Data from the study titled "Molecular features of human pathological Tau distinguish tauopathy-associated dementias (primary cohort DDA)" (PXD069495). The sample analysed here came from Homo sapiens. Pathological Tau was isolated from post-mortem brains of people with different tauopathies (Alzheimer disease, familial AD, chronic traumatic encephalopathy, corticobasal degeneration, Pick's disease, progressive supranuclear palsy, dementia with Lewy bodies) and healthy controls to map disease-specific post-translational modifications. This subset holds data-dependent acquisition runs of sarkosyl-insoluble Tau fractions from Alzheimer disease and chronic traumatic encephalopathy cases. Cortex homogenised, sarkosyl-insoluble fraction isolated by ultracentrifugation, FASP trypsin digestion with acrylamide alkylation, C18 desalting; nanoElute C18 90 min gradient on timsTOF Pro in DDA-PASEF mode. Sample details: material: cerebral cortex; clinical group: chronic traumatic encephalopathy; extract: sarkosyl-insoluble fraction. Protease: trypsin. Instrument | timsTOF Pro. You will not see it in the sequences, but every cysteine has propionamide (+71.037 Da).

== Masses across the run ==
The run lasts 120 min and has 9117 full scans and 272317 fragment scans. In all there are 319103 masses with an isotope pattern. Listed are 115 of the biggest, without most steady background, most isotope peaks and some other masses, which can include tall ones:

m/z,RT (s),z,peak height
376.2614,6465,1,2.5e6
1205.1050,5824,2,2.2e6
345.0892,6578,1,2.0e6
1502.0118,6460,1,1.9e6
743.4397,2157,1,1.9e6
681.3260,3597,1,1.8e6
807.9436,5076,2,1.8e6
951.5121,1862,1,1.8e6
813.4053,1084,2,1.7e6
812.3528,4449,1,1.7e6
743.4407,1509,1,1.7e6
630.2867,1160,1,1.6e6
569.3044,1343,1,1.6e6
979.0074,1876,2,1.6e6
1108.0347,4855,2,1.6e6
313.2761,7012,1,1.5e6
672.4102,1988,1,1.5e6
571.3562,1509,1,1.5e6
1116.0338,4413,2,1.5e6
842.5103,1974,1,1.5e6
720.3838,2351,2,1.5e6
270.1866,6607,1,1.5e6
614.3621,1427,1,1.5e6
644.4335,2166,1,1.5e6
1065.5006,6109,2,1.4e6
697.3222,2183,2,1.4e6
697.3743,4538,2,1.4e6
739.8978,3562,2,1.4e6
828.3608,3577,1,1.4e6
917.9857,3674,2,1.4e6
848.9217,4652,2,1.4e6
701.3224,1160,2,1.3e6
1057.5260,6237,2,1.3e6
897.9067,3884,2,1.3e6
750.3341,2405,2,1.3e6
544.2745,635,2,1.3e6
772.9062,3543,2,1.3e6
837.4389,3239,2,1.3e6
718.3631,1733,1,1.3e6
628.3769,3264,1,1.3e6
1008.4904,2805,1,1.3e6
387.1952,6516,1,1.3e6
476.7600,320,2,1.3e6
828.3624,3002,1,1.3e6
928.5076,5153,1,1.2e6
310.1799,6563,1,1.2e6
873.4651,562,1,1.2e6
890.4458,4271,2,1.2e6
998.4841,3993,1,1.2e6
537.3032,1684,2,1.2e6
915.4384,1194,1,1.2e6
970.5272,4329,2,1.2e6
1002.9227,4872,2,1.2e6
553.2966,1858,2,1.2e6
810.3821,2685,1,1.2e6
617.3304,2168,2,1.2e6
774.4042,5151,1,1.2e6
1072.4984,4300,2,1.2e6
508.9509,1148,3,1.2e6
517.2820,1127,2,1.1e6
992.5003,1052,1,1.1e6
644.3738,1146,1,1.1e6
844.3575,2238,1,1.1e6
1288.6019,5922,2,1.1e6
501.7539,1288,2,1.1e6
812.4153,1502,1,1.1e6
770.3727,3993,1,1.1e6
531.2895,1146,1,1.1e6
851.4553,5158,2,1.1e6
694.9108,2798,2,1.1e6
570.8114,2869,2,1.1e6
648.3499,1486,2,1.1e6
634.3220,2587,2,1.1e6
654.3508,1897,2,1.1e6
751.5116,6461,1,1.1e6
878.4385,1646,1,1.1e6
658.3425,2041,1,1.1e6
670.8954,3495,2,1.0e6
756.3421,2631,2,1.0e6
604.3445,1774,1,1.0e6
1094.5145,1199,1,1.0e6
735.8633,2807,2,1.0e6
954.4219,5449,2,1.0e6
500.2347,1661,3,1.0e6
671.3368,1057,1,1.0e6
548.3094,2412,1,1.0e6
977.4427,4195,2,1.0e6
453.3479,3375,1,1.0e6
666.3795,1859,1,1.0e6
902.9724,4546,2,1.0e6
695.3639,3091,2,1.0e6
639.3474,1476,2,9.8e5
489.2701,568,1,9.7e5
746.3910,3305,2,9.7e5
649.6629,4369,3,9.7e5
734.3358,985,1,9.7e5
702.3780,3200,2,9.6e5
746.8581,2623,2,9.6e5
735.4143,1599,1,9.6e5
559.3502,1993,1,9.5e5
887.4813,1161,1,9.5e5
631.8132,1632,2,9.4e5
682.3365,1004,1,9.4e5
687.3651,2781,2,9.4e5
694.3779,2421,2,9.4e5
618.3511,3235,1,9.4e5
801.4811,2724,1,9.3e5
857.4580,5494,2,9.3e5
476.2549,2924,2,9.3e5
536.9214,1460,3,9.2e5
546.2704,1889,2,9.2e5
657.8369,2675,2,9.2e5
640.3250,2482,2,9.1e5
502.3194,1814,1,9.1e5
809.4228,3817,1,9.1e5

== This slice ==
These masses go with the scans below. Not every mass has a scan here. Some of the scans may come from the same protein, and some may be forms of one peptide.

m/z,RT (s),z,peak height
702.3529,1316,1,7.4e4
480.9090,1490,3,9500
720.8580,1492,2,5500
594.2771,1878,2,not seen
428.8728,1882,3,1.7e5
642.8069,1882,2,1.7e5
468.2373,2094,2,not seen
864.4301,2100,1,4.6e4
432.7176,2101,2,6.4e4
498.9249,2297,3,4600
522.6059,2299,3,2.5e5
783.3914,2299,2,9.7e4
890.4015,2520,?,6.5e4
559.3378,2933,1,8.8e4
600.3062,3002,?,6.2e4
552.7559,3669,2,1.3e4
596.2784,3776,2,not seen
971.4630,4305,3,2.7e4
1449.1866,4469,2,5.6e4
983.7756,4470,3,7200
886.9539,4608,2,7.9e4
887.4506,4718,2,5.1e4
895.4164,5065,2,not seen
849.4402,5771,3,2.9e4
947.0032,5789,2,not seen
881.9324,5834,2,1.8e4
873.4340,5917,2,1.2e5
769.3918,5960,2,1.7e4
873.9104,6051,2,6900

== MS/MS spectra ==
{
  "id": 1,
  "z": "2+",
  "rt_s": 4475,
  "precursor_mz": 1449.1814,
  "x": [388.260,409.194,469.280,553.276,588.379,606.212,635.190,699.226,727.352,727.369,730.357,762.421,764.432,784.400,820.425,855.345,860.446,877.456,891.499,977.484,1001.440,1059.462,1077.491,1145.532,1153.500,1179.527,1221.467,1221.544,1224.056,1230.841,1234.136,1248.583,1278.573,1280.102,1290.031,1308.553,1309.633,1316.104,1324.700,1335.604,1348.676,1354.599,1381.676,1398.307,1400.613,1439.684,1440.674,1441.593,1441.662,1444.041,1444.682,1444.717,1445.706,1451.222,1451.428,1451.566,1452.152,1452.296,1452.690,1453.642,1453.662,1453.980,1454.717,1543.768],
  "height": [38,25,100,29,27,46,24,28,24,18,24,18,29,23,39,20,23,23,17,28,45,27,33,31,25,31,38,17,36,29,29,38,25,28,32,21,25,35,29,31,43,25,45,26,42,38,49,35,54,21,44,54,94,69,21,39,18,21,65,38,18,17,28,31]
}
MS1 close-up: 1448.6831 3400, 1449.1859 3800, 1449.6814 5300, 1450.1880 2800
Annotation:
388.260 → y3 +LQK
588.379 → y5 +SL
762.421 → y6 +C
1248.583 → y11
1444.717 → y13 +PV
1543.768 → y14 +V
469.280 → b4
727.369 → b6 +EE
784.400 → b7 +G
1354.599 → b11
1453.642 → b12 +V
1077.491 → y19-NH3++
1059.462 → b9-NH3
1221.544 → b10-H2O
1440.674 → precursor-NH3++
Interpretation: LLNQEEGEYYN[+0.9840]VPVADADNCSLLQK (prob. 0.65) / LLNQEEGEYYNVPVADADNCSLLQK at M+1 (prob. 0.05)

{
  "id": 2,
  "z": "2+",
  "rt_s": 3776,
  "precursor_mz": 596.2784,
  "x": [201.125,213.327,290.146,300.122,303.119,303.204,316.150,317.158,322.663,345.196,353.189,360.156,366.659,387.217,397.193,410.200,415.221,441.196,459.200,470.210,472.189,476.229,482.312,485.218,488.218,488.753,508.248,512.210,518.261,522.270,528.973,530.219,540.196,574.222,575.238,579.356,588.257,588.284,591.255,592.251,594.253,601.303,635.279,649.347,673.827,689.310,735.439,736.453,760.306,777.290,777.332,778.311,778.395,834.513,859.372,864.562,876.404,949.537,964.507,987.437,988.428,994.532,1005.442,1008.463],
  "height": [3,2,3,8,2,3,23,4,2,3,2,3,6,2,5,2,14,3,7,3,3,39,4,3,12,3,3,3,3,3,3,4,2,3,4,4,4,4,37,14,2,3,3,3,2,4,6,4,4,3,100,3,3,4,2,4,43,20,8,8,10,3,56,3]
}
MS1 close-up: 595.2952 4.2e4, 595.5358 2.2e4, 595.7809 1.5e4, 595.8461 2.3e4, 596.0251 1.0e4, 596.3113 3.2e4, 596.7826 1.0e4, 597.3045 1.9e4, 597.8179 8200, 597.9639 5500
Annotation:
290.146 → y2 +DR
476.229 → y3 +W
591.255 → y4 +D
777.332 → y5 +W
876.404 → y6 +V
1005.442 → y7 +E
316.150 → b3 +SVE
415.221 → b4 +V
601.303 → b5 +W
459.200 → y3-NH3
574.222 → y4-NH3
760.306 → y5-NH3
859.372 → y6-NH3
987.437 → y7-H2O
988.428 → y7-NH3
Interpretation: SVEVWDWDR (prob. 0.99)

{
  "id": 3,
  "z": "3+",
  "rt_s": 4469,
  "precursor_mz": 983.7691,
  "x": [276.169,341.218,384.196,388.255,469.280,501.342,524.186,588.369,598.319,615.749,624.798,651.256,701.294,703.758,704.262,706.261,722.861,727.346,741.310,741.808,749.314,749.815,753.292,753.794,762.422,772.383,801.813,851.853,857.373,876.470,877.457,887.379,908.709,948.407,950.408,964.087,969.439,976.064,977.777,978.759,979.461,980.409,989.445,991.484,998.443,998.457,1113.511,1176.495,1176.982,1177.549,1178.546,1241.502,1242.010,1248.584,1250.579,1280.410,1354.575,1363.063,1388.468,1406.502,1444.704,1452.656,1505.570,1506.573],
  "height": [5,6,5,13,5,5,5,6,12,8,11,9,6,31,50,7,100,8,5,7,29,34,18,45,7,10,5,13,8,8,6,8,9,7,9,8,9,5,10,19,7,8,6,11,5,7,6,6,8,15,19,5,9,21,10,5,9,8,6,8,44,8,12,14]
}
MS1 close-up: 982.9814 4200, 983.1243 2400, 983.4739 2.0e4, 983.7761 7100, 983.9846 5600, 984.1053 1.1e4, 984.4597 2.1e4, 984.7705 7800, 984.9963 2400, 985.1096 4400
Annotation:
388.255 → y3 +LQK
501.342 → y4 +L
588.369 → y5 +S
762.422 → y6 +C
876.470 → y7 +N
991.484 → y8 +D
1177.549 → y10 +DA
1248.584 → y11 +A
624.798 → y11++
1444.704 → y13 +PV
722.861 → y13++
772.383 → y14++ +V
1176.495 → y20++
341.218 → b3 +LLN
469.280 → b4 +Q
598.319 → b5 +E
1406.502 → b11
1505.570 → b12 +V
977.777 → precursor-H2O+++
1178.546 → y10 13C
1506.573 → b12 13C
Interpretation: LLNQEEGEYYNVPVADADNCSLLQK and an iron(III) ion in place of three protons (+52.911 Da), position not fixed by the fragments (prob. 0.90)

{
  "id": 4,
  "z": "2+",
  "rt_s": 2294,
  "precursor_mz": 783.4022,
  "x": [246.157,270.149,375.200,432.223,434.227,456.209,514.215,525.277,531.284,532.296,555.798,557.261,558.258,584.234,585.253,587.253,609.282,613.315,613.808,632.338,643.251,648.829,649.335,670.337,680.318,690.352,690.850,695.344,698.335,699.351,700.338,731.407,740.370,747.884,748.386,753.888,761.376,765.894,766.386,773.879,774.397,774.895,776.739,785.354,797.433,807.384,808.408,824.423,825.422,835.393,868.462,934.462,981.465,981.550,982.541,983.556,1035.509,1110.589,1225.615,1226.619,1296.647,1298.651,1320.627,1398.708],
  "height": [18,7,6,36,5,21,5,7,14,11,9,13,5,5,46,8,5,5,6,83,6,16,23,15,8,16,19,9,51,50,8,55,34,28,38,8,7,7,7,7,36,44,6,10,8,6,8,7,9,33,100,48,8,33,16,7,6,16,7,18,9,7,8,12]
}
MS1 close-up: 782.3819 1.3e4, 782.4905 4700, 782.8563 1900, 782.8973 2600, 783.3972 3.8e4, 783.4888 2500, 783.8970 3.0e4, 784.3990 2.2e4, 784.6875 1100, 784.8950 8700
Annotation:
246.157 → y2 +AR
375.200 → y3 +E
432.223 → y4 +G
531.284 → y5 +V
632.338 → y6 +T
731.407 → y7 +V
868.462 → y8 +H
981.550 → y9 +I
1110.589 → y10 +E
555.798 → y10++
1225.615 → y11 +D
613.315 → y11++
1296.647 → y12 +A
648.829 → y12++
699.351 → y13++ +T
747.884 → y14++ +P
270.149 → b3 +APT
456.209 → b5 +AD
585.253 → b6 +E
698.335 → b7 +I
835.393 → b8 +H
934.462 → b9 +V
1035.509 → b10 +T
1320.627 → b13 +VGE
690.352 → y13-H2O++
690.850 → y13-NH3++
680.318 → b7-H2O
670.337 → a7
774.397 → precursor-H2O++
774.895 → precursor-NH3++
514.215 → int. PTADE
649.335 → y12++ 13C
748.386 → y14++ 13C
Interpretation: APTADEIHVTVGEAR (prob. 0.99)

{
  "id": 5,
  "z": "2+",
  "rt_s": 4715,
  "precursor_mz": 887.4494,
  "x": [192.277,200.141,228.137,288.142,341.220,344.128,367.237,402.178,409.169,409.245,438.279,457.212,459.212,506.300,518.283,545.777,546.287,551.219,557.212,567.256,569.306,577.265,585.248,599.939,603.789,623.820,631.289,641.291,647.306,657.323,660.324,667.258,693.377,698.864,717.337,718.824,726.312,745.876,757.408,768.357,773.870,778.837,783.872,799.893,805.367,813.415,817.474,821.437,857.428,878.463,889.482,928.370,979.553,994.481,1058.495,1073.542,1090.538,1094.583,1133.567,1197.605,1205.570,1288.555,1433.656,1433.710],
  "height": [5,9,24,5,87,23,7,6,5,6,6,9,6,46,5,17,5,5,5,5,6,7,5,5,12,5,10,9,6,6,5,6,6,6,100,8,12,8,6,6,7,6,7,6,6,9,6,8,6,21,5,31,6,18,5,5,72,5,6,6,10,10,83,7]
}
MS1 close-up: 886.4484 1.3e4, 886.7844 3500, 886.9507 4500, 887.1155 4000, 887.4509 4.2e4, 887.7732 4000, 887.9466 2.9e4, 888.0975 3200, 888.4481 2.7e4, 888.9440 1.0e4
Annotation:
409.245 → y3 +YVK
506.300 → y4 +P
821.437 → y7 +LSD
878.463 → y8 +G
1090.538 → y10 +PN[+0.9840]
545.777 → y10++
1205.570 → y11 +D
1433.656 → y13 +PM
717.337 → y13++
773.870 → y14++ +I
228.137 → b2 +NL
341.220 → b3 +I
438.279 → b4 +P
569.306 → b5 +M
200.141 → a2
344.128 → int. PMD
457.212 → int. IPMD
585.248 → int. PN[+0.9840]GLSD
Interpretation: NLIPMDPN[+0.9840]GLSDPYVK (prob. 0.98)

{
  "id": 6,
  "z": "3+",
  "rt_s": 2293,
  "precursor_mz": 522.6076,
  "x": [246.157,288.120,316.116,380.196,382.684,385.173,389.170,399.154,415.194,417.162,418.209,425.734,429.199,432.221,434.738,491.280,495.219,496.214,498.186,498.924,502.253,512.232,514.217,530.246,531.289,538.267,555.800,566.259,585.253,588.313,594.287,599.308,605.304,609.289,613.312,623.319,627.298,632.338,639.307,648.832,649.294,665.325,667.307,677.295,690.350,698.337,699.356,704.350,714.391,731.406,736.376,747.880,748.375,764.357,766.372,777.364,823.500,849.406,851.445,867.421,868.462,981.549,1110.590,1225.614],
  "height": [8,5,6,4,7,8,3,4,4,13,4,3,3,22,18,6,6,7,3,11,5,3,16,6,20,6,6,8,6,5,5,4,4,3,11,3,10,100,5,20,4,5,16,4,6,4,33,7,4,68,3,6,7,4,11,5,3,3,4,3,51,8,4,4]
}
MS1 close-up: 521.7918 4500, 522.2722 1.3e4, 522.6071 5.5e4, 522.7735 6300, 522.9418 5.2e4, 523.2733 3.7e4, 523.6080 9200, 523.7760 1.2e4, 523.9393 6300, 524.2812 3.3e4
Same neutral mass as scan 4, in a different charge state and at about the same time. The peaks in common include scan 4's y9, y10, y10++, y11, y11++, y12++, y13++ and y14++.
Annotation:
246.157 → y2 +AR
432.221 → y4 +GE
531.289 → y5 +V
632.338 → y6 +T
731.406 → y7 +V
868.462 → y8 +H
434.738 → y8++
981.549 → y9 +I
491.280 → y9++
1110.590 → y10 +E
555.800 → y10++
1225.614 → y11 +D
613.312 → y11++
648.832 → y12++ +A
699.356 → y13++ +T
747.880 → y14++ +P
498.924 → y14+++
585.253 → b6
698.337 → b7 +I
415.194 → y4-NH3
851.445 → y8-NH3
425.734 → y8-H2O++
690.350 → y13-H2O++
288.120 → int. TAD
316.116 → int. ADE
380.196 → int. EIH
385.173 → int. PTAD
417.162 → int. TADE
429.199 → int. ADEI
495.219 → int. DEIH
514.217 → int. PTADE
627.298 → int. PTADEI
748.375 → y14++ 13C
Interpretation: APTADEIHVTVGEAR (prob. 0.99)

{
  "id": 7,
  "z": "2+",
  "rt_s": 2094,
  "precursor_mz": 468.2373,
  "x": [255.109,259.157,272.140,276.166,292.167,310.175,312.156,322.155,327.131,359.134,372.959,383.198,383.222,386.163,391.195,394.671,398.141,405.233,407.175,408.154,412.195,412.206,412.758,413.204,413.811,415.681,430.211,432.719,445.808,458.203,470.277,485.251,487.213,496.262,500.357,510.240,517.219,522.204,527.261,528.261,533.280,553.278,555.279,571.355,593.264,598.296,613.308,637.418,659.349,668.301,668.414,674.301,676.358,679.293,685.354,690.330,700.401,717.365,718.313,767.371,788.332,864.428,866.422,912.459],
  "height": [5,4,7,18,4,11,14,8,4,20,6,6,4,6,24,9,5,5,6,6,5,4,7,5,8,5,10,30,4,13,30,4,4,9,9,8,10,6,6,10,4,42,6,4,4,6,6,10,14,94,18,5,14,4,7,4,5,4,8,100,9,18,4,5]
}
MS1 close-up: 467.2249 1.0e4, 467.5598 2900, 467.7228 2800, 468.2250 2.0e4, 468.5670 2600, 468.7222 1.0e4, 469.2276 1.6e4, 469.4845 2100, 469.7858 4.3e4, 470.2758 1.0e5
Annotation:
310.175 → y2 +YK
496.262 → y3 +W
553.278 → y4 +G
668.301 → y5 +D
767.371 → y6 +V
864.428 → y7 +P
432.719 → y7++
383.198 → b4
292.167 → y2-H2O
312.156 → int. PVD
359.134 → int. DGW
407.175 → int. GWY
458.203 → int. VDGW
Interpretation: APVDGWYK (prob. 0.99)

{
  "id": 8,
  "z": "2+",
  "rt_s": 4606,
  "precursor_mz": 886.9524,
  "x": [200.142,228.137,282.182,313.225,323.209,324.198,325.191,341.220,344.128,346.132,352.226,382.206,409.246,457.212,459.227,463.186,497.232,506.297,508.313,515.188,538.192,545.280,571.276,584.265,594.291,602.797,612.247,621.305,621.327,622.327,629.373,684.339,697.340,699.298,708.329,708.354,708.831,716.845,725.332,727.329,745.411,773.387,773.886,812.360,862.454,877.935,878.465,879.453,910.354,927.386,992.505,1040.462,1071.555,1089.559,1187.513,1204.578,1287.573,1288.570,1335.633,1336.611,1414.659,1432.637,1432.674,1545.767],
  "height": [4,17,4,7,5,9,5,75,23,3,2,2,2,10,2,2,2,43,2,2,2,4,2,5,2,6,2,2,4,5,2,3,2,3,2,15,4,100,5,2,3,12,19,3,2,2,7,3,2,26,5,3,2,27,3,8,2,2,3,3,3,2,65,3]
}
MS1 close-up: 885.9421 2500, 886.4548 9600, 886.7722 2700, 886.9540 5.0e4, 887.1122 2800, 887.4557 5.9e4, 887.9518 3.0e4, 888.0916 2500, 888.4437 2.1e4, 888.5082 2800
Compared with scan 5, this peptide measures about 0.99 Da lighter. Recurring here: scan 5's b2, b3, y3, y4 and y8. Moved by the same mass, divided by the ion's charge: that scan's y10 to 1089.559, y10++ to 545.280, y11 to 1204.578, y13 to 1432.674, y13++ to 716.845.
Annotation:
409.246 → y3 +YVK
506.297 → y4 +P
621.327 → y5 +D
708.354 → y6 +S
878.465 → y8 +GL
992.505 → y9 +N
1089.559 → y10 +P
545.280 → y10++
1204.578 → y11 +D
602.797 → y11++
1335.633 → y12 +M
1432.674 → y13 +P
716.845 → y13++
1545.767 → y14 +I
773.387 → y14++
228.137 → b2 +NL
341.220 → b3 +I
684.339 → b6 +PMD
1071.555 → y10-H2O
594.291 → y11-NH3++
1414.659 → y13-H2O
708.329 → y13-NH3++
323.209 → b3-H2O
324.198 → b3-NH3
200.142 → a2
313.225 → a3
877.935 → precursor-H2O++
344.128 → int. PMD
457.212 → int. IPMD
463.186 → int. SDPY
584.265 → int. PNGLSD
612.247 → int. PMDPNG
773.886 → y14++ 13C
Interpretation: NLIPMDPNGLSDPYVK (prob. 0.99)

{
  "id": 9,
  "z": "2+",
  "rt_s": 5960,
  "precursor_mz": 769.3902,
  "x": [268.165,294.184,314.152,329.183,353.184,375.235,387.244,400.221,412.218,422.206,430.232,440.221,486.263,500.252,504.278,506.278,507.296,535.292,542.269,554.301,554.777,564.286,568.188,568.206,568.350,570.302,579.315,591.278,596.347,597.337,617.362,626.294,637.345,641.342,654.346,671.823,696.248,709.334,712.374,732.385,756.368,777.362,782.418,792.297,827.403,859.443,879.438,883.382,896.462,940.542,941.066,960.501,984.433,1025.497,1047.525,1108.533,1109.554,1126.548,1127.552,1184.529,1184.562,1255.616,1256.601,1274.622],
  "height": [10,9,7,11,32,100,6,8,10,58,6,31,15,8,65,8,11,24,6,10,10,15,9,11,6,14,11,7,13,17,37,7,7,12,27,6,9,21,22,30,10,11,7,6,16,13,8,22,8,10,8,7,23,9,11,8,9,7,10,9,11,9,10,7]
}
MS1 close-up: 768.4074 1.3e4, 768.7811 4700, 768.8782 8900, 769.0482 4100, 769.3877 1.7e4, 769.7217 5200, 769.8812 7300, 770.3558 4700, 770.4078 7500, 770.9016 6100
Annotation:
412.218 → y3 +FVF
756.368 → y6 +NET
400.221 → b4
596.347 → b6 +PV
782.418 → b7 +W
896.462 → b8 +N
1025.497 → b9 +E
1126.548 → b10 +T
268.165 → b3-H2O
579.315 → b6-NH3
879.438 → b8-NH3
1108.533 → b10-H2O
1255.616 → b11-H2O
1256.601 → b11-NH3
1127.552 → b10 13C
Interpretation: ATLNPVWNETFVF (prob. 0.90)

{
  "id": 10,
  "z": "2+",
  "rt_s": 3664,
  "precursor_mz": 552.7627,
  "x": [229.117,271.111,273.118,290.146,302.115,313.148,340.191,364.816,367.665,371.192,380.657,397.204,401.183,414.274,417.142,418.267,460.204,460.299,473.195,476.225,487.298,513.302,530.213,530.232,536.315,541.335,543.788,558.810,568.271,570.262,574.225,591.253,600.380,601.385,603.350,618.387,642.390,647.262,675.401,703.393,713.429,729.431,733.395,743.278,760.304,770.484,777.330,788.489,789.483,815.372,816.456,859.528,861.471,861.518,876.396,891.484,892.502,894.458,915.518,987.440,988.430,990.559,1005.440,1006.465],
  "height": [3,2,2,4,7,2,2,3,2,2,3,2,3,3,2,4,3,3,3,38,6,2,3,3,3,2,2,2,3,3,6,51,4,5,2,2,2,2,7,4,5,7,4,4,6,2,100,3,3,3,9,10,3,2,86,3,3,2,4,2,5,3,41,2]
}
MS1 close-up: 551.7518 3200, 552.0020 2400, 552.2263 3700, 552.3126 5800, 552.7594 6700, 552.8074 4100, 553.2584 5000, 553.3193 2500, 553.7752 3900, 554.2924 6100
Against scan 2, the neutral mass is about 87.03 Da lighter. The peaks in common include that scan's y2, y3, y4, y5, y6 and y7. Shifted by that mass: scan 2's b3 to 229.117 (b2 here).
Annotation:
290.146 → y2 +DR
476.225 → y3 +W
591.253 → y4 +D
777.330 → y5 +W
876.396 → y6 +V
1005.440 → y7 +E
229.117 → b2 +VE
815.372 → b6
273.118 → y2-NH3
574.225 → y4-NH3
760.304 → y5-NH3
380.657 → y5-NH3++
302.115 → int. WD
401.183 → int. VWD
417.142 → int. DWD
Interpretation: VEVWDWDR (prob. 0.99)

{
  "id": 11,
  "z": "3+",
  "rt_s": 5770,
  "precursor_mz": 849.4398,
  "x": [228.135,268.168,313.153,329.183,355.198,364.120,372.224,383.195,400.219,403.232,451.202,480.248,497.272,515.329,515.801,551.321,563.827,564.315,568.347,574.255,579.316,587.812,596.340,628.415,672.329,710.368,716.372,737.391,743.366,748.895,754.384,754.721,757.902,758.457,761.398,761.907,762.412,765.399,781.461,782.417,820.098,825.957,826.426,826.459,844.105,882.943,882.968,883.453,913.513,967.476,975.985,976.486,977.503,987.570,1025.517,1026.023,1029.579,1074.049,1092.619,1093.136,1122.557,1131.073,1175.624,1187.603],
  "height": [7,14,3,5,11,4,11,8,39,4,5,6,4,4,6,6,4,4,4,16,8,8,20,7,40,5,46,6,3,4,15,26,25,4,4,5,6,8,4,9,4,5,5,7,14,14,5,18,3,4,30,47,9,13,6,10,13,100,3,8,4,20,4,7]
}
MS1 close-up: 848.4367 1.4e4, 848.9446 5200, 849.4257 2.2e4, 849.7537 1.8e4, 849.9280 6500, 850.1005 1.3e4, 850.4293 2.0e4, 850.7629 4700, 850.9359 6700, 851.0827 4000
Relative to scan 9, this peptide measures about 1008.53 Da heavier. Shared peaks include scan 9's b4, b6, b7 and b9.
Annotation:
403.232 → y3 +VER
672.329 → y6 +PGD
913.513 → y8 +LK
587.812 → y10++ +FN
761.398 → y13++ +TFV
882.943 → y15++ +NE
975.985 → y16++ +W
1074.049 → y18++ +PV
1131.073 → y19++ +N
754.384 → y19+++
1187.603 → y20++ +L
400.219 → b4
497.272 → b5 +P
596.340 → b6 +V
782.417 → b7 +W
1025.517 → b9 +NE
967.476 → y16-NH3++
1122.557 → y19-NH3++
268.168 → b3-H2O
383.195 → b4-NH3
480.248 → b5-NH3
579.316 → b6-NH3
765.399 → b7-NH3
977.503 → b17-H2O++
372.224 → a4
568.347 → a6
228.135 → int. LN
329.183 → int. TLN
754.721 → y19+++ 13C
761.907 → y13++ 13C
762.412 → y13++ 13C2
976.486 → y16++ 13C
Interpretation: ATLNPVWNETFVFNLKPGDVER (prob. 0.99)

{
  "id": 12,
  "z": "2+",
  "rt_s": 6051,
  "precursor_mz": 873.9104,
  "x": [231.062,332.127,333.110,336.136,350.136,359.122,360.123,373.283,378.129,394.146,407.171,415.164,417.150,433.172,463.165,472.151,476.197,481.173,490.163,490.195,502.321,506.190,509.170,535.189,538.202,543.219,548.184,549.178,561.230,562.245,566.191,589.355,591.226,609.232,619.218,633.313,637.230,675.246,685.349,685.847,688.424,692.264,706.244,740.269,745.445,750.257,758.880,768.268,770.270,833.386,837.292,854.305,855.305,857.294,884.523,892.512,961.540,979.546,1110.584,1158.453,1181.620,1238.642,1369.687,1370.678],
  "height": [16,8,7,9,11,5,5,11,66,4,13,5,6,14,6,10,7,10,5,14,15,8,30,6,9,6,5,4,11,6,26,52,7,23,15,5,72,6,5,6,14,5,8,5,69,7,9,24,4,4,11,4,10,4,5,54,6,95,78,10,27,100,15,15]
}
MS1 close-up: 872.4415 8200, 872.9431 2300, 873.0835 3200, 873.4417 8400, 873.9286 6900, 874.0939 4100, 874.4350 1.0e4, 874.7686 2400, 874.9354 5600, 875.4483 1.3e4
Annotation:
373.283 → y3 +LLK
502.321 → y4 +E
589.355 → y5 +S
688.424 → y6 +V
745.445 → y7 +G
892.512 → y8 +F
979.546 → y9 +S
1110.584 → y10 +M
1181.620 → y11 +A
1238.642 → y12 +G
1369.687 → y13 +M
685.349 → y13++
758.880 → y14++ +F
231.062 → b2 +N[+0.9840]D
378.129 → b3 +F
509.170 → b4 +M
566.191 → b5 +G
637.230 → b6 +A
768.268 → b7 +M
855.305 → b8 +S
1158.453 → b11 +FGV
961.540 → y9-H2O
360.123 → b3-H2O
548.184 → b5-H2O
619.218 → b6-H2O
750.257 → b7-H2O
837.292 → b8-H2O
350.136 → a3
481.173 → a4
609.232 → a6
740.269 → a7
336.136 → int. FMG
685.847 → y13++ 13C
1370.678 → y13 13C
Interpretation: N[+0.9840]DFMGAMSFGVSELLK (prob. 0.99)

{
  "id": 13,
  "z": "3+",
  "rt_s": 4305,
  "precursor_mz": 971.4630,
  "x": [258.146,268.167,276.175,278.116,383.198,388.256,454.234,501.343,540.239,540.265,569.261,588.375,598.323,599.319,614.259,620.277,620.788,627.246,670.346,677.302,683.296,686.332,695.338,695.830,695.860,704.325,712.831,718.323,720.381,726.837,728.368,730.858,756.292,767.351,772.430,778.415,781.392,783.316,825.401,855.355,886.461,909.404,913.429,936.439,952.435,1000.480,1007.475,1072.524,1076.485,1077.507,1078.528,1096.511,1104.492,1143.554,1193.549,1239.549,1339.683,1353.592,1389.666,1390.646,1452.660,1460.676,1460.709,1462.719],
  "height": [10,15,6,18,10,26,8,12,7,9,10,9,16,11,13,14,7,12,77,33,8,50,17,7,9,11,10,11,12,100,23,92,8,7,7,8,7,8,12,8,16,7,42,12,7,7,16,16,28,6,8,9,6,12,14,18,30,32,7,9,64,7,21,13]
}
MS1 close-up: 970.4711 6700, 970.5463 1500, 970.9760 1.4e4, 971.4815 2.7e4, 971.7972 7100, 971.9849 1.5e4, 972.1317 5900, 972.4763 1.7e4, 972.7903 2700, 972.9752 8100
Annotation: none made
Interpretation: unknown

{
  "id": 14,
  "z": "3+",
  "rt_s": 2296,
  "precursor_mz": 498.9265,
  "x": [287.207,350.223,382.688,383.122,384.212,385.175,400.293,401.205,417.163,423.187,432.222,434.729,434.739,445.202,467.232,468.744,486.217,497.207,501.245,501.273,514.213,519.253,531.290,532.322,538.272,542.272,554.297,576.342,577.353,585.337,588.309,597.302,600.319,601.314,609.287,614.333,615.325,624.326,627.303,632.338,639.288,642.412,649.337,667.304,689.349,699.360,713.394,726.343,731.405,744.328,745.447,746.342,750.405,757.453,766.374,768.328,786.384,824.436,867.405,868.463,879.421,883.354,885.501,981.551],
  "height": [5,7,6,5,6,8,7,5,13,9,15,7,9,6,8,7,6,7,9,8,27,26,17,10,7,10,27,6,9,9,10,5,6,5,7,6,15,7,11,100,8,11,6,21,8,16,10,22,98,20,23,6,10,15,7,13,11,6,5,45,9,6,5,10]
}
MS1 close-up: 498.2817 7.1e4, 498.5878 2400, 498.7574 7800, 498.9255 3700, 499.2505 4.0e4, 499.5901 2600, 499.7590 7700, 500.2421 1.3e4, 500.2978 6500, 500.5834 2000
Against scan 4, this peptide measures about 71.03 Da lighter. The two peak together, so the shorter may have broken off the longer in the ion source. Shared peaks include that scan's y4, y5, y6, y7, y8, y9 and y13++. Shifted by that mass: scan 4's b5 to 385.175 (b4 here), b6 to 514.213 (b5 here), b7 to 627.303 (b6 here).
Annotation:
432.222 → y4
531.290 → y5 +V
632.338 → y6 +T
731.405 → y7 +V
868.463 → y8 +H
434.739 → y8++
981.551 → y9 +I
699.360 → y13++
385.175 → b4
514.213 → b5 +E
627.303 → b6 +I
382.688 → b7++ +H
614.333 → y6-H2O
713.394 → y7-H2O
609.287 → b6-H2O
746.342 → b7-H2O
486.217 → a5
350.223 → int. IHV
417.163 → int. TADE
Interpretation: PTADEIHVTVGEAR (prob. 0.99)

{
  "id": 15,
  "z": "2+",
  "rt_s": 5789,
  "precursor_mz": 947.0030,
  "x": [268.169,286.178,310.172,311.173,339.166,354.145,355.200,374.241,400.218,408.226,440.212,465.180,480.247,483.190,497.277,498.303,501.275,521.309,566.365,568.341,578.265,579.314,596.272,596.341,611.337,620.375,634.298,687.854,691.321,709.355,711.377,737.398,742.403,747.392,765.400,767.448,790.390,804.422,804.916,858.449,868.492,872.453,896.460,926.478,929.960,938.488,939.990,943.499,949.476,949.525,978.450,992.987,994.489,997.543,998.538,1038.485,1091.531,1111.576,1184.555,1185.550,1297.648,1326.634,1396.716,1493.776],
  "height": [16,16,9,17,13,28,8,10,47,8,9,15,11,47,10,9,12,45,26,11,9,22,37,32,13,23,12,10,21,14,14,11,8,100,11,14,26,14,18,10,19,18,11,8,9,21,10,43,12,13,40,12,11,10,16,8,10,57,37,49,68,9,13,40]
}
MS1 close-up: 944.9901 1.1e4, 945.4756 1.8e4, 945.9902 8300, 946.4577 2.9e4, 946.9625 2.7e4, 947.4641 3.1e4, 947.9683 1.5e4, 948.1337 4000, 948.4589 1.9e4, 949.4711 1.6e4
Compared with scan 9, this peptide measures about 355.23 Da heavier. Shared peaks include that scan's b4, b6 and b8. Shifted by that mass: that scan's y3 to 767.448 (y6 here), y6 to 1111.576 (y9 here).
Annotation:
374.241 → y3 +NLK
521.309 → y4 +F
620.375 → y5 +V
767.448 → y6 +F
868.492 → y7 +T
997.543 → y8 +E
1111.576 → y9 +N
1297.648 → y10 +W
1396.716 → y11 +V
1493.776 → y12 +P
747.392 → y12++
804.422 → y13++ +N
286.178 → b3 +ATL
400.218 → b4 +N
497.277 → b5 +P
596.341 → b6 +V
896.460 → b8 +WN
268.169 → b3-H2O
480.247 → b5-NH3
579.314 → b6-NH3
765.400 → b7-NH3
568.341 → a6
938.488 → precursor-NH3++
311.173 → int. NPV
804.916 → y13++ 13C
Interpretation: ATLNPVWNETFVFNLK (prob. 0.99)

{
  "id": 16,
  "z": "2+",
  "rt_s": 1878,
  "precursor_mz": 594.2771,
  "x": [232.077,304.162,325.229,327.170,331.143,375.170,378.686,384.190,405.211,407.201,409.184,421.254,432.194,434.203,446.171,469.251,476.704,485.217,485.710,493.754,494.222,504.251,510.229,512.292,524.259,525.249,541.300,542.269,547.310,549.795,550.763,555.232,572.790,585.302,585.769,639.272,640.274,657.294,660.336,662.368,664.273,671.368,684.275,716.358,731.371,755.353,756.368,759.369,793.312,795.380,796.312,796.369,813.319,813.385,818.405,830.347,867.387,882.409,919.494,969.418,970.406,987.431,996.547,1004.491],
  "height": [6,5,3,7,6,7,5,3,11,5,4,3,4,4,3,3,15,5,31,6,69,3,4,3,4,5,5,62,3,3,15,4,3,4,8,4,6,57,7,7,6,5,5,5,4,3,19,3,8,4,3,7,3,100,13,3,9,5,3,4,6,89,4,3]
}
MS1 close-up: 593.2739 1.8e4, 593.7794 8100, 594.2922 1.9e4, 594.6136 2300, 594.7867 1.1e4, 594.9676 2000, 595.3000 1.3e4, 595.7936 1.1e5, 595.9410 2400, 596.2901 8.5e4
Annotation:
304.162 → y2 +ER
405.211 → y3 +T
542.269 → y4 +H
657.294 → y5 +D
756.368 → y6 +V
378.686 → y6++
813.385 → y7 +G
407.201 → y7++
987.431 → y8 +C
494.222 → y8++
550.763 → y9++ +L
375.170 → b3 +SLC
432.194 → b4 +G
524.259 → y4-H2O
525.249 → y4-NH3
640.274 → y5-NH3
795.380 → y7-H2O
796.369 → y7-NH3
969.418 → y8-H2O
970.406 → y8-NH3
485.217 → y8-H2O++
485.710 → y8-NH3++
585.769 → precursor-NH3++
232.077 → int. CG
331.143 → int. CGV
409.184 → int. GVDH
446.171 → int. CGVD
Interpretation: SLCGVDHTER (prob. 0.99)

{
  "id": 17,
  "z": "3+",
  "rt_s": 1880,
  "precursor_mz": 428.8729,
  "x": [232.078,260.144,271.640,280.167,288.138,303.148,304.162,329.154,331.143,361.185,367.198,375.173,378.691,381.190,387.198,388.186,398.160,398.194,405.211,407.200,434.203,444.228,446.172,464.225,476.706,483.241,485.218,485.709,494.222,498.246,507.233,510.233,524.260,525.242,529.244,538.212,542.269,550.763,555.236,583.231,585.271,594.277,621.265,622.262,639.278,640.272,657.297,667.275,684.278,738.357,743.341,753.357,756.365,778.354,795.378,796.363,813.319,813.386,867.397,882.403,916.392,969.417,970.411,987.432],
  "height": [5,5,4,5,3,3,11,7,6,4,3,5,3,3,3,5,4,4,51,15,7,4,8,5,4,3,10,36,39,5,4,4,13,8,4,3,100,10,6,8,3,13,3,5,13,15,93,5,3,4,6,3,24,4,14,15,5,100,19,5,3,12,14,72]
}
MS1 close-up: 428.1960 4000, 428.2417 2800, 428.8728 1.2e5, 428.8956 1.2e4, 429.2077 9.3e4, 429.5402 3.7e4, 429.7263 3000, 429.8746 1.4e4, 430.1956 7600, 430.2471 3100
Against scan 16, this peptide measures about 97.06 Da heavier. Shared peaks include that scan's y5, y6, y6++, y7, y7++, y8, y8++ and y9++. Shifted by that mass: scan 16's b4 to 529.244 (b5 here).
Annotation:
304.162 → y2 +ER
405.211 → y3 +T
542.269 → y4 +H
271.640 → y4++
657.297 → y5 +D
329.154 → y5++
756.365 → y6 +V
378.691 → y6++
813.386 → y7 +G
407.200 → y7++
987.432 → y8 +C
494.222 → y8++
550.763 → y9++ +L
594.277 → y10++ +S
529.244 → b5
743.341 → b7 +VD
387.198 → y3-H2O
388.186 → y3-NH3
524.260 → y4-H2O
525.242 → y4-NH3
640.272 → y5-NH3
738.357 → y6-H2O
795.378 → y7-H2O
796.363 → y7-NH3
398.194 → y7-H2O++
969.417 → y8-H2O
970.411 → y8-NH3
485.218 → y8-H2O++
485.709 → y8-NH3++
585.271 → y10-H2O++
280.167 → b3-H2O
260.144 → int. LC-CO
288.138 → int. LC
331.143 → int. CGV
375.173 → int. SLC
444.228 → int. LCGV
446.172 → int. CGVD
Interpretation: PSLCGVDHTER (prob. 0.99)

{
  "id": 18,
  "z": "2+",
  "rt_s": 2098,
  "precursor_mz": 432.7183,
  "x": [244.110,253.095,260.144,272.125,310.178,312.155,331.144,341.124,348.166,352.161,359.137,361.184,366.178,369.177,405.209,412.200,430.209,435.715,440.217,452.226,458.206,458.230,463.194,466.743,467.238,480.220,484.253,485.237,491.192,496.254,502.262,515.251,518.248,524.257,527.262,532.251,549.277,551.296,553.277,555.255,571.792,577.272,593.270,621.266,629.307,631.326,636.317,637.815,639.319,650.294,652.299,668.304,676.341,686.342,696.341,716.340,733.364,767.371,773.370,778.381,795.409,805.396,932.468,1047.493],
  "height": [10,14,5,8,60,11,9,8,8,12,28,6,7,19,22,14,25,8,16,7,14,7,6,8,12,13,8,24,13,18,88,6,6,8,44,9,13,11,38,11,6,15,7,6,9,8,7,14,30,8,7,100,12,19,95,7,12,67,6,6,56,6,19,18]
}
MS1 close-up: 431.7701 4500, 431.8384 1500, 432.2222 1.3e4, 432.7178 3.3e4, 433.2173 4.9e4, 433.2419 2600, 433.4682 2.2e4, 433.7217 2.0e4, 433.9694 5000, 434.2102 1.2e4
Against scan 7, the neutral mass is about 71.04 Da lighter. Shared peaks include that scan's y2, y3, y4, y5 and y6. Moved by the same mass: scan 7's b4 to 312.155 (b3 here).
Annotation:
310.178 → y2 +YK
496.254 → y3 +W
553.277 → y4 +G
668.304 → y5 +D
767.371 → y6 +V
312.155 → b3 +PVD
369.177 → b4 +G
555.255 → b5 +W
650.294 → y5-H2O
527.262 → a5
272.125 → int. VDG
359.137 → int. DGW
458.206 → int. VDGW
Interpretation: PVDGWYK (prob. 0.98)

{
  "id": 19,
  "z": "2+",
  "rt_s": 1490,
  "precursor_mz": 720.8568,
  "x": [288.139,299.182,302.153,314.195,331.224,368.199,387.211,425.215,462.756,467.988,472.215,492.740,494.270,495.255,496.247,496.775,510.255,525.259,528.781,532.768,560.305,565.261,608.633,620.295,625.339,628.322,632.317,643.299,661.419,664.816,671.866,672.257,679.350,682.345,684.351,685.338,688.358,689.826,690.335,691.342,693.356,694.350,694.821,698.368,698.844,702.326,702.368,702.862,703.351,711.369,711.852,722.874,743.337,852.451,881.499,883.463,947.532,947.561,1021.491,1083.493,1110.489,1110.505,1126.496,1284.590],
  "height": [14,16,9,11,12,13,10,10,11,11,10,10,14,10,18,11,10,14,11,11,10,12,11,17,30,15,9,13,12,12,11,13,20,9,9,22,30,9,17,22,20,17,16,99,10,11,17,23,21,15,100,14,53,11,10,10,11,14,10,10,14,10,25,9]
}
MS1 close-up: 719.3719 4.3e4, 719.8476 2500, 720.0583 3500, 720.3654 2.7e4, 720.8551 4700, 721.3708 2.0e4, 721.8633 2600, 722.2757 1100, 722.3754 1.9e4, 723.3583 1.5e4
Annotation:
331.224 → y2 +RR
698.368 → y5 +HTE
472.215 → b4
628.322 → b6 +GV
743.337 → b7 +D
1110.489 → b10 +HTE
314.195 → y2-NH3
1126.496 → y9-NH3
620.295 → y10-NH3++
711.852 → precursor-H2O++
Interpretation: PSLCGVDHTERR (prob. 0.40)

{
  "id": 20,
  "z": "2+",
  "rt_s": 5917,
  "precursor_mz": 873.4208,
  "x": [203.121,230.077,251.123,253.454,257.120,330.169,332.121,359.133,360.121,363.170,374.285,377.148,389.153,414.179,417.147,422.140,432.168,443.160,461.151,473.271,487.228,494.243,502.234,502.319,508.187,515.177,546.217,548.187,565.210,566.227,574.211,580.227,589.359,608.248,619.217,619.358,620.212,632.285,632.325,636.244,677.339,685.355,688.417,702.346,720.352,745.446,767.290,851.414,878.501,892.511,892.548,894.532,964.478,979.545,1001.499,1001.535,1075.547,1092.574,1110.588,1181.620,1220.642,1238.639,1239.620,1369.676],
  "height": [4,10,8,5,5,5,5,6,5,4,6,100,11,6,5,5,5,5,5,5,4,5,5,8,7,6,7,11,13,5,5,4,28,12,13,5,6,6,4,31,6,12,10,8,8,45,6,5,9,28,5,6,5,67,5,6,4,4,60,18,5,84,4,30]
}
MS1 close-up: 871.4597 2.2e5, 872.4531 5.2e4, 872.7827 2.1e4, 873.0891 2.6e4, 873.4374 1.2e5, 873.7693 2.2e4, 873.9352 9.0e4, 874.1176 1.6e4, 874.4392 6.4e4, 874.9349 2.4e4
Relative to scan 12, the neutral mass is about 0.98 Da lighter. Recurring here: that scan's y7, y8, y9, y10, y11, y12, y13 and y13++. Moved by the same mass: scan 12's b2 to 230.077, b3 to 377.148, b4 to 508.187, b5 to 565.210, b6 to 636.244.
Annotation:
502.319 → y4
589.359 → y5 +S
688.417 → y6 +V
745.446 → y7 +G
892.511 → y8 +F
979.545 → y9 +S
1110.588 → y10 +M
1181.620 → y11 +A
1238.639 → y12 +G
1369.676 → y13 +M
685.355 → y13++
230.077 → b2 +ND
377.148 → b3 +F
508.187 → b4 +M
565.210 → b5 +G
636.244 → b6 +A
767.290 → b7 +M
1092.574 → y10-H2O
1220.642 → y12-H2O
359.133 → b3-H2O
360.121 → b3-NH3
548.187 → b5-NH3
619.217 → b6-NH3
608.248 → a6
Interpretation: NDFMGAMSFGVSELLK (prob. 0.99)

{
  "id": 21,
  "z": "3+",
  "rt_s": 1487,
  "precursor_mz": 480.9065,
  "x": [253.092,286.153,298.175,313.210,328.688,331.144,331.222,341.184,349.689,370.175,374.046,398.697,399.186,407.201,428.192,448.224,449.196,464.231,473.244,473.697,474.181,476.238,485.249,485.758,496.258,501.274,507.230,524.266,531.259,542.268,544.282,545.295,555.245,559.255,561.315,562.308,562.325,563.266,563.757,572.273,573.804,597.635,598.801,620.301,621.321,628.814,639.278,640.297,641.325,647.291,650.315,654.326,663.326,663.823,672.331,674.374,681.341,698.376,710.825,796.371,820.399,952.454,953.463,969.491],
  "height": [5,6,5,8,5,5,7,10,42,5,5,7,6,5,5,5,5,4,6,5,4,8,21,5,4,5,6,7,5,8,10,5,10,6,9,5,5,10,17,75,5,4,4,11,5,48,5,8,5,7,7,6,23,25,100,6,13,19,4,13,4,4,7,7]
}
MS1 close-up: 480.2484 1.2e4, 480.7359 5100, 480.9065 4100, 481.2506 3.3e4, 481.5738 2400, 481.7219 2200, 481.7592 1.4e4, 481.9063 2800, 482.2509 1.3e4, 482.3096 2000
Relative to scan 17, this peptide measures about 156.10 Da heavier. Moved by the same mass, divided by the ion's charge: scan 17's y3 to 561.315 (y4 here), y4 to 698.376 (y5 here), y4++ to 349.689 (y5++ here), y5++ to 407.201 (y6++ here), y7 to 969.491 (y8 here).
Annotation:
331.222 → y2 +RR
561.315 → y4 +TE
698.376 → y5 +H
349.689 → y5++
407.201 → y6++ +D
969.491 → y8 +GV
485.249 → y8++
572.273 → y9++ +C
628.814 → y10++ +L
672.331 → y11++ +S
298.175 → b3 +PSL
313.210 → y2-H2O
544.282 → y4-NH3
681.341 → y5-NH3
796.371 → y6-NH3
398.697 → y6-NH3++
448.224 → y7-NH3++
952.454 → y8-NH3
476.238 → y8-H2O++
563.266 → y9-H2O++
563.757 → y9-NH3++
620.301 → y10-NH3++
663.326 → y11-H2O++
663.823 → y11-NH3++
286.153 → int. ER
331.144 → int. CGV
Interpretation: PSLCGVDHTERR (prob. 0.99)

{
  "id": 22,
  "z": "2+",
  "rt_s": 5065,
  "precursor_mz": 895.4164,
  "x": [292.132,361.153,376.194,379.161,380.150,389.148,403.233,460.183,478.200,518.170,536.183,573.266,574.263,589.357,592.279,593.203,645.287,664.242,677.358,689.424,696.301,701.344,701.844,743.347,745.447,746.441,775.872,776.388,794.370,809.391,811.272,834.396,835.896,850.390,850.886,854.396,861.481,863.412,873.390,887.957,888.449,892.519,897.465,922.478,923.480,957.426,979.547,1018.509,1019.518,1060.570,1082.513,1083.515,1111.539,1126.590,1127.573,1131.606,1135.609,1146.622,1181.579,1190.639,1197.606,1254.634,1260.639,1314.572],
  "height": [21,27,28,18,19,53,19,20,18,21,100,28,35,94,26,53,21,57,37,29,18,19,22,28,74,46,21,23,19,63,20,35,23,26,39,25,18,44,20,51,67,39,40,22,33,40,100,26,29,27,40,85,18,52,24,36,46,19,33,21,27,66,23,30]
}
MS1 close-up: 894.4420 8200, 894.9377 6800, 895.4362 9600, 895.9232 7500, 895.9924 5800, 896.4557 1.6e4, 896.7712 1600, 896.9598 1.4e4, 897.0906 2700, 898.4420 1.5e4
Annotation:
589.357 → y5
745.447 → y7 +GV
892.519 → y8 +F
979.547 → y9 +S
1126.590 → y10 +M[+15.9949]
1254.634 → y12 +GA
536.183 → b4
593.203 → b5 +G
664.242 → b6 +A
811.272 → b7 +M[+15.9949]
1190.639 → y12-CH4SO
518.170 → b4-H2O
863.412 → precursor-CH4SO++
292.132 → int. SFG
Interpretation: [+27.9949]-NDFMGAM[+15.9949]SFGVSELLK (prob. 0.30)

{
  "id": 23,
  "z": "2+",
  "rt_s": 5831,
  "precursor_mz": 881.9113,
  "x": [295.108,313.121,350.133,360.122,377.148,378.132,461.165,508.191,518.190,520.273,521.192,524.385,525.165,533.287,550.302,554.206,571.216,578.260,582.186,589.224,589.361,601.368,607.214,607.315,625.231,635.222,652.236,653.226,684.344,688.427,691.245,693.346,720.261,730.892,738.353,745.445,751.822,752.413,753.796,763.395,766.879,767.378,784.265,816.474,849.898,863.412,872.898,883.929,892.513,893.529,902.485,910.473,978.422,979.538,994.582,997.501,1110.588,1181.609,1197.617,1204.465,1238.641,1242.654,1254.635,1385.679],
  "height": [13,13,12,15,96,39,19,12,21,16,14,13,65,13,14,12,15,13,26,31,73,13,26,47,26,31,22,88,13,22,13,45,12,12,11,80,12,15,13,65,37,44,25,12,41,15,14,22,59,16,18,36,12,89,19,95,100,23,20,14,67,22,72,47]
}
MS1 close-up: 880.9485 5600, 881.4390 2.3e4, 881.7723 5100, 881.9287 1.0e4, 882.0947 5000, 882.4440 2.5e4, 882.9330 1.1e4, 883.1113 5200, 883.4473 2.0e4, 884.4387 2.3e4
Against scan 12, the neutral mass is about 16.00 Da heavier. Recurring here: scan 12's y5, y6, y7, y8, y9, y10, y11 and y12. Shifted by that mass: scan 12's b4 to 525.165, b5 to 582.186, b6 to 653.226, b7 to 784.265, y13 to 1385.679.
Annotation:
589.361 → y5
688.427 → y6 +V
745.445 → y7 +G
892.513 → y8 +F
979.538 → y9 +S
1110.588 → y10 +M
1181.609 → y11 +A
1238.641 → y12 +G
1385.679 → y13 +M[+15.9949]
693.346 → y13++
766.879 → y14++ +F
378.132 → b3 +N[+0.9840]DF
525.165 → b4 +M[+15.9949]
582.186 → b5 +G
653.226 → b6 +A
784.265 → b7 +M
684.344 → y13-H2O++
360.122 → b3-H2O
461.165 → b4-CH4SO
518.190 → b5-CH4SO
589.224 → b6-CH4SO
635.222 → b6-H2O
720.261 → b7-CH4SO
350.133 → a3
625.231 → a6
872.898 → precursor-H2O++
767.378 → y14++ 13C
Interpretation: N[+0.9840]DFM[+15.9949]GAMSFGVSELLK (prob. 0.95)

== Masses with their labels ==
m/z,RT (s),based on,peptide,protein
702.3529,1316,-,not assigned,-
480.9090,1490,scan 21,PSLCGVDHTERR,PRKCG
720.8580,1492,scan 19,PSLCGVDHTERR (only a guess),"PRKCG, if the peptide is right"
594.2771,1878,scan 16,SLCGVDHTER,PRKCG
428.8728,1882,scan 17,PSLCGVDHTER,PRKCG
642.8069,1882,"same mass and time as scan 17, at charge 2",PSLCGVDHTER,PRKCG
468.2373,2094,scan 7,APVDGWYK,PRKCG
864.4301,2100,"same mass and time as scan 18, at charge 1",PVDGWYK,PRKCG
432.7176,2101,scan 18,PVDGWYK,PRKCG
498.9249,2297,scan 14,PTADEIHVTVGEAR,PRKCG
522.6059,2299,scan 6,APTADEIHVTVGEAR,PRKCG
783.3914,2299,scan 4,APTADEIHVTVGEAR,PRKCG
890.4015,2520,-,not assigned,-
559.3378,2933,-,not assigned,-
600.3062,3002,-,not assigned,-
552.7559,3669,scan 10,VEVWDWDR,PRKCG
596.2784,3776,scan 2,SVEVWDWDR,PRKCG
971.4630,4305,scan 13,not assigned,-
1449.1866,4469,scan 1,LLNQEEGEYYN[+0.9840]VPVADADNCSLLQK (uncertain),"PRKCG, if the peptide is right"
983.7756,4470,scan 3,LLNQEEGEYYNVPVADADNCSLLQK + an iron(III) ion in place of three protons (+52.911 Da) (site open),PRKCG
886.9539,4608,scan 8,NLIPMDPNGLSDPYVK,PRKCG (or a close relative)
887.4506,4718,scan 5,NLIPMDPN[+0.9840]GLSDPYVK,PRKCG (or a close relative)
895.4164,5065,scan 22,[+27.9949]-NDFMGAM[+15.9949]SFGVSELLK (only a guess),"PRKCG, if the peptide is right"
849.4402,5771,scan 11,ATLNPVWNETFVFNLKPGDVER,PRKCG
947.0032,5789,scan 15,ATLNPVWNETFVFNLK,PRKCG
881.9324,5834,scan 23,N[+0.9840]DFM[+15.9949]GAMSFGVSELLK,PRKCG
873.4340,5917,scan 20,NDFMGAMSFGVSELLK,PRKCG
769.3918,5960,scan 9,ATLNPVWNETFVF,PRKCG
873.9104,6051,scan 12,N[+0.9840]DFMGAMSFGVSELLK,PRKCG

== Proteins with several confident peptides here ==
- Scans 2, 3, 4, 5, 6, 7, 8, 9, 10, 11, 12, 14, 15, 16, 17, 18, 20, 21 and 23: 15 peptides of Protein kinase C gamma type (PRKCG, P05129). These scans cover residues 147-158, 167-197, 217-238, 241-249 and 253-301 of its 697 residues. 1 of the peptides could also come from a close relative. Scans 1, 19 and 22 may belong here too.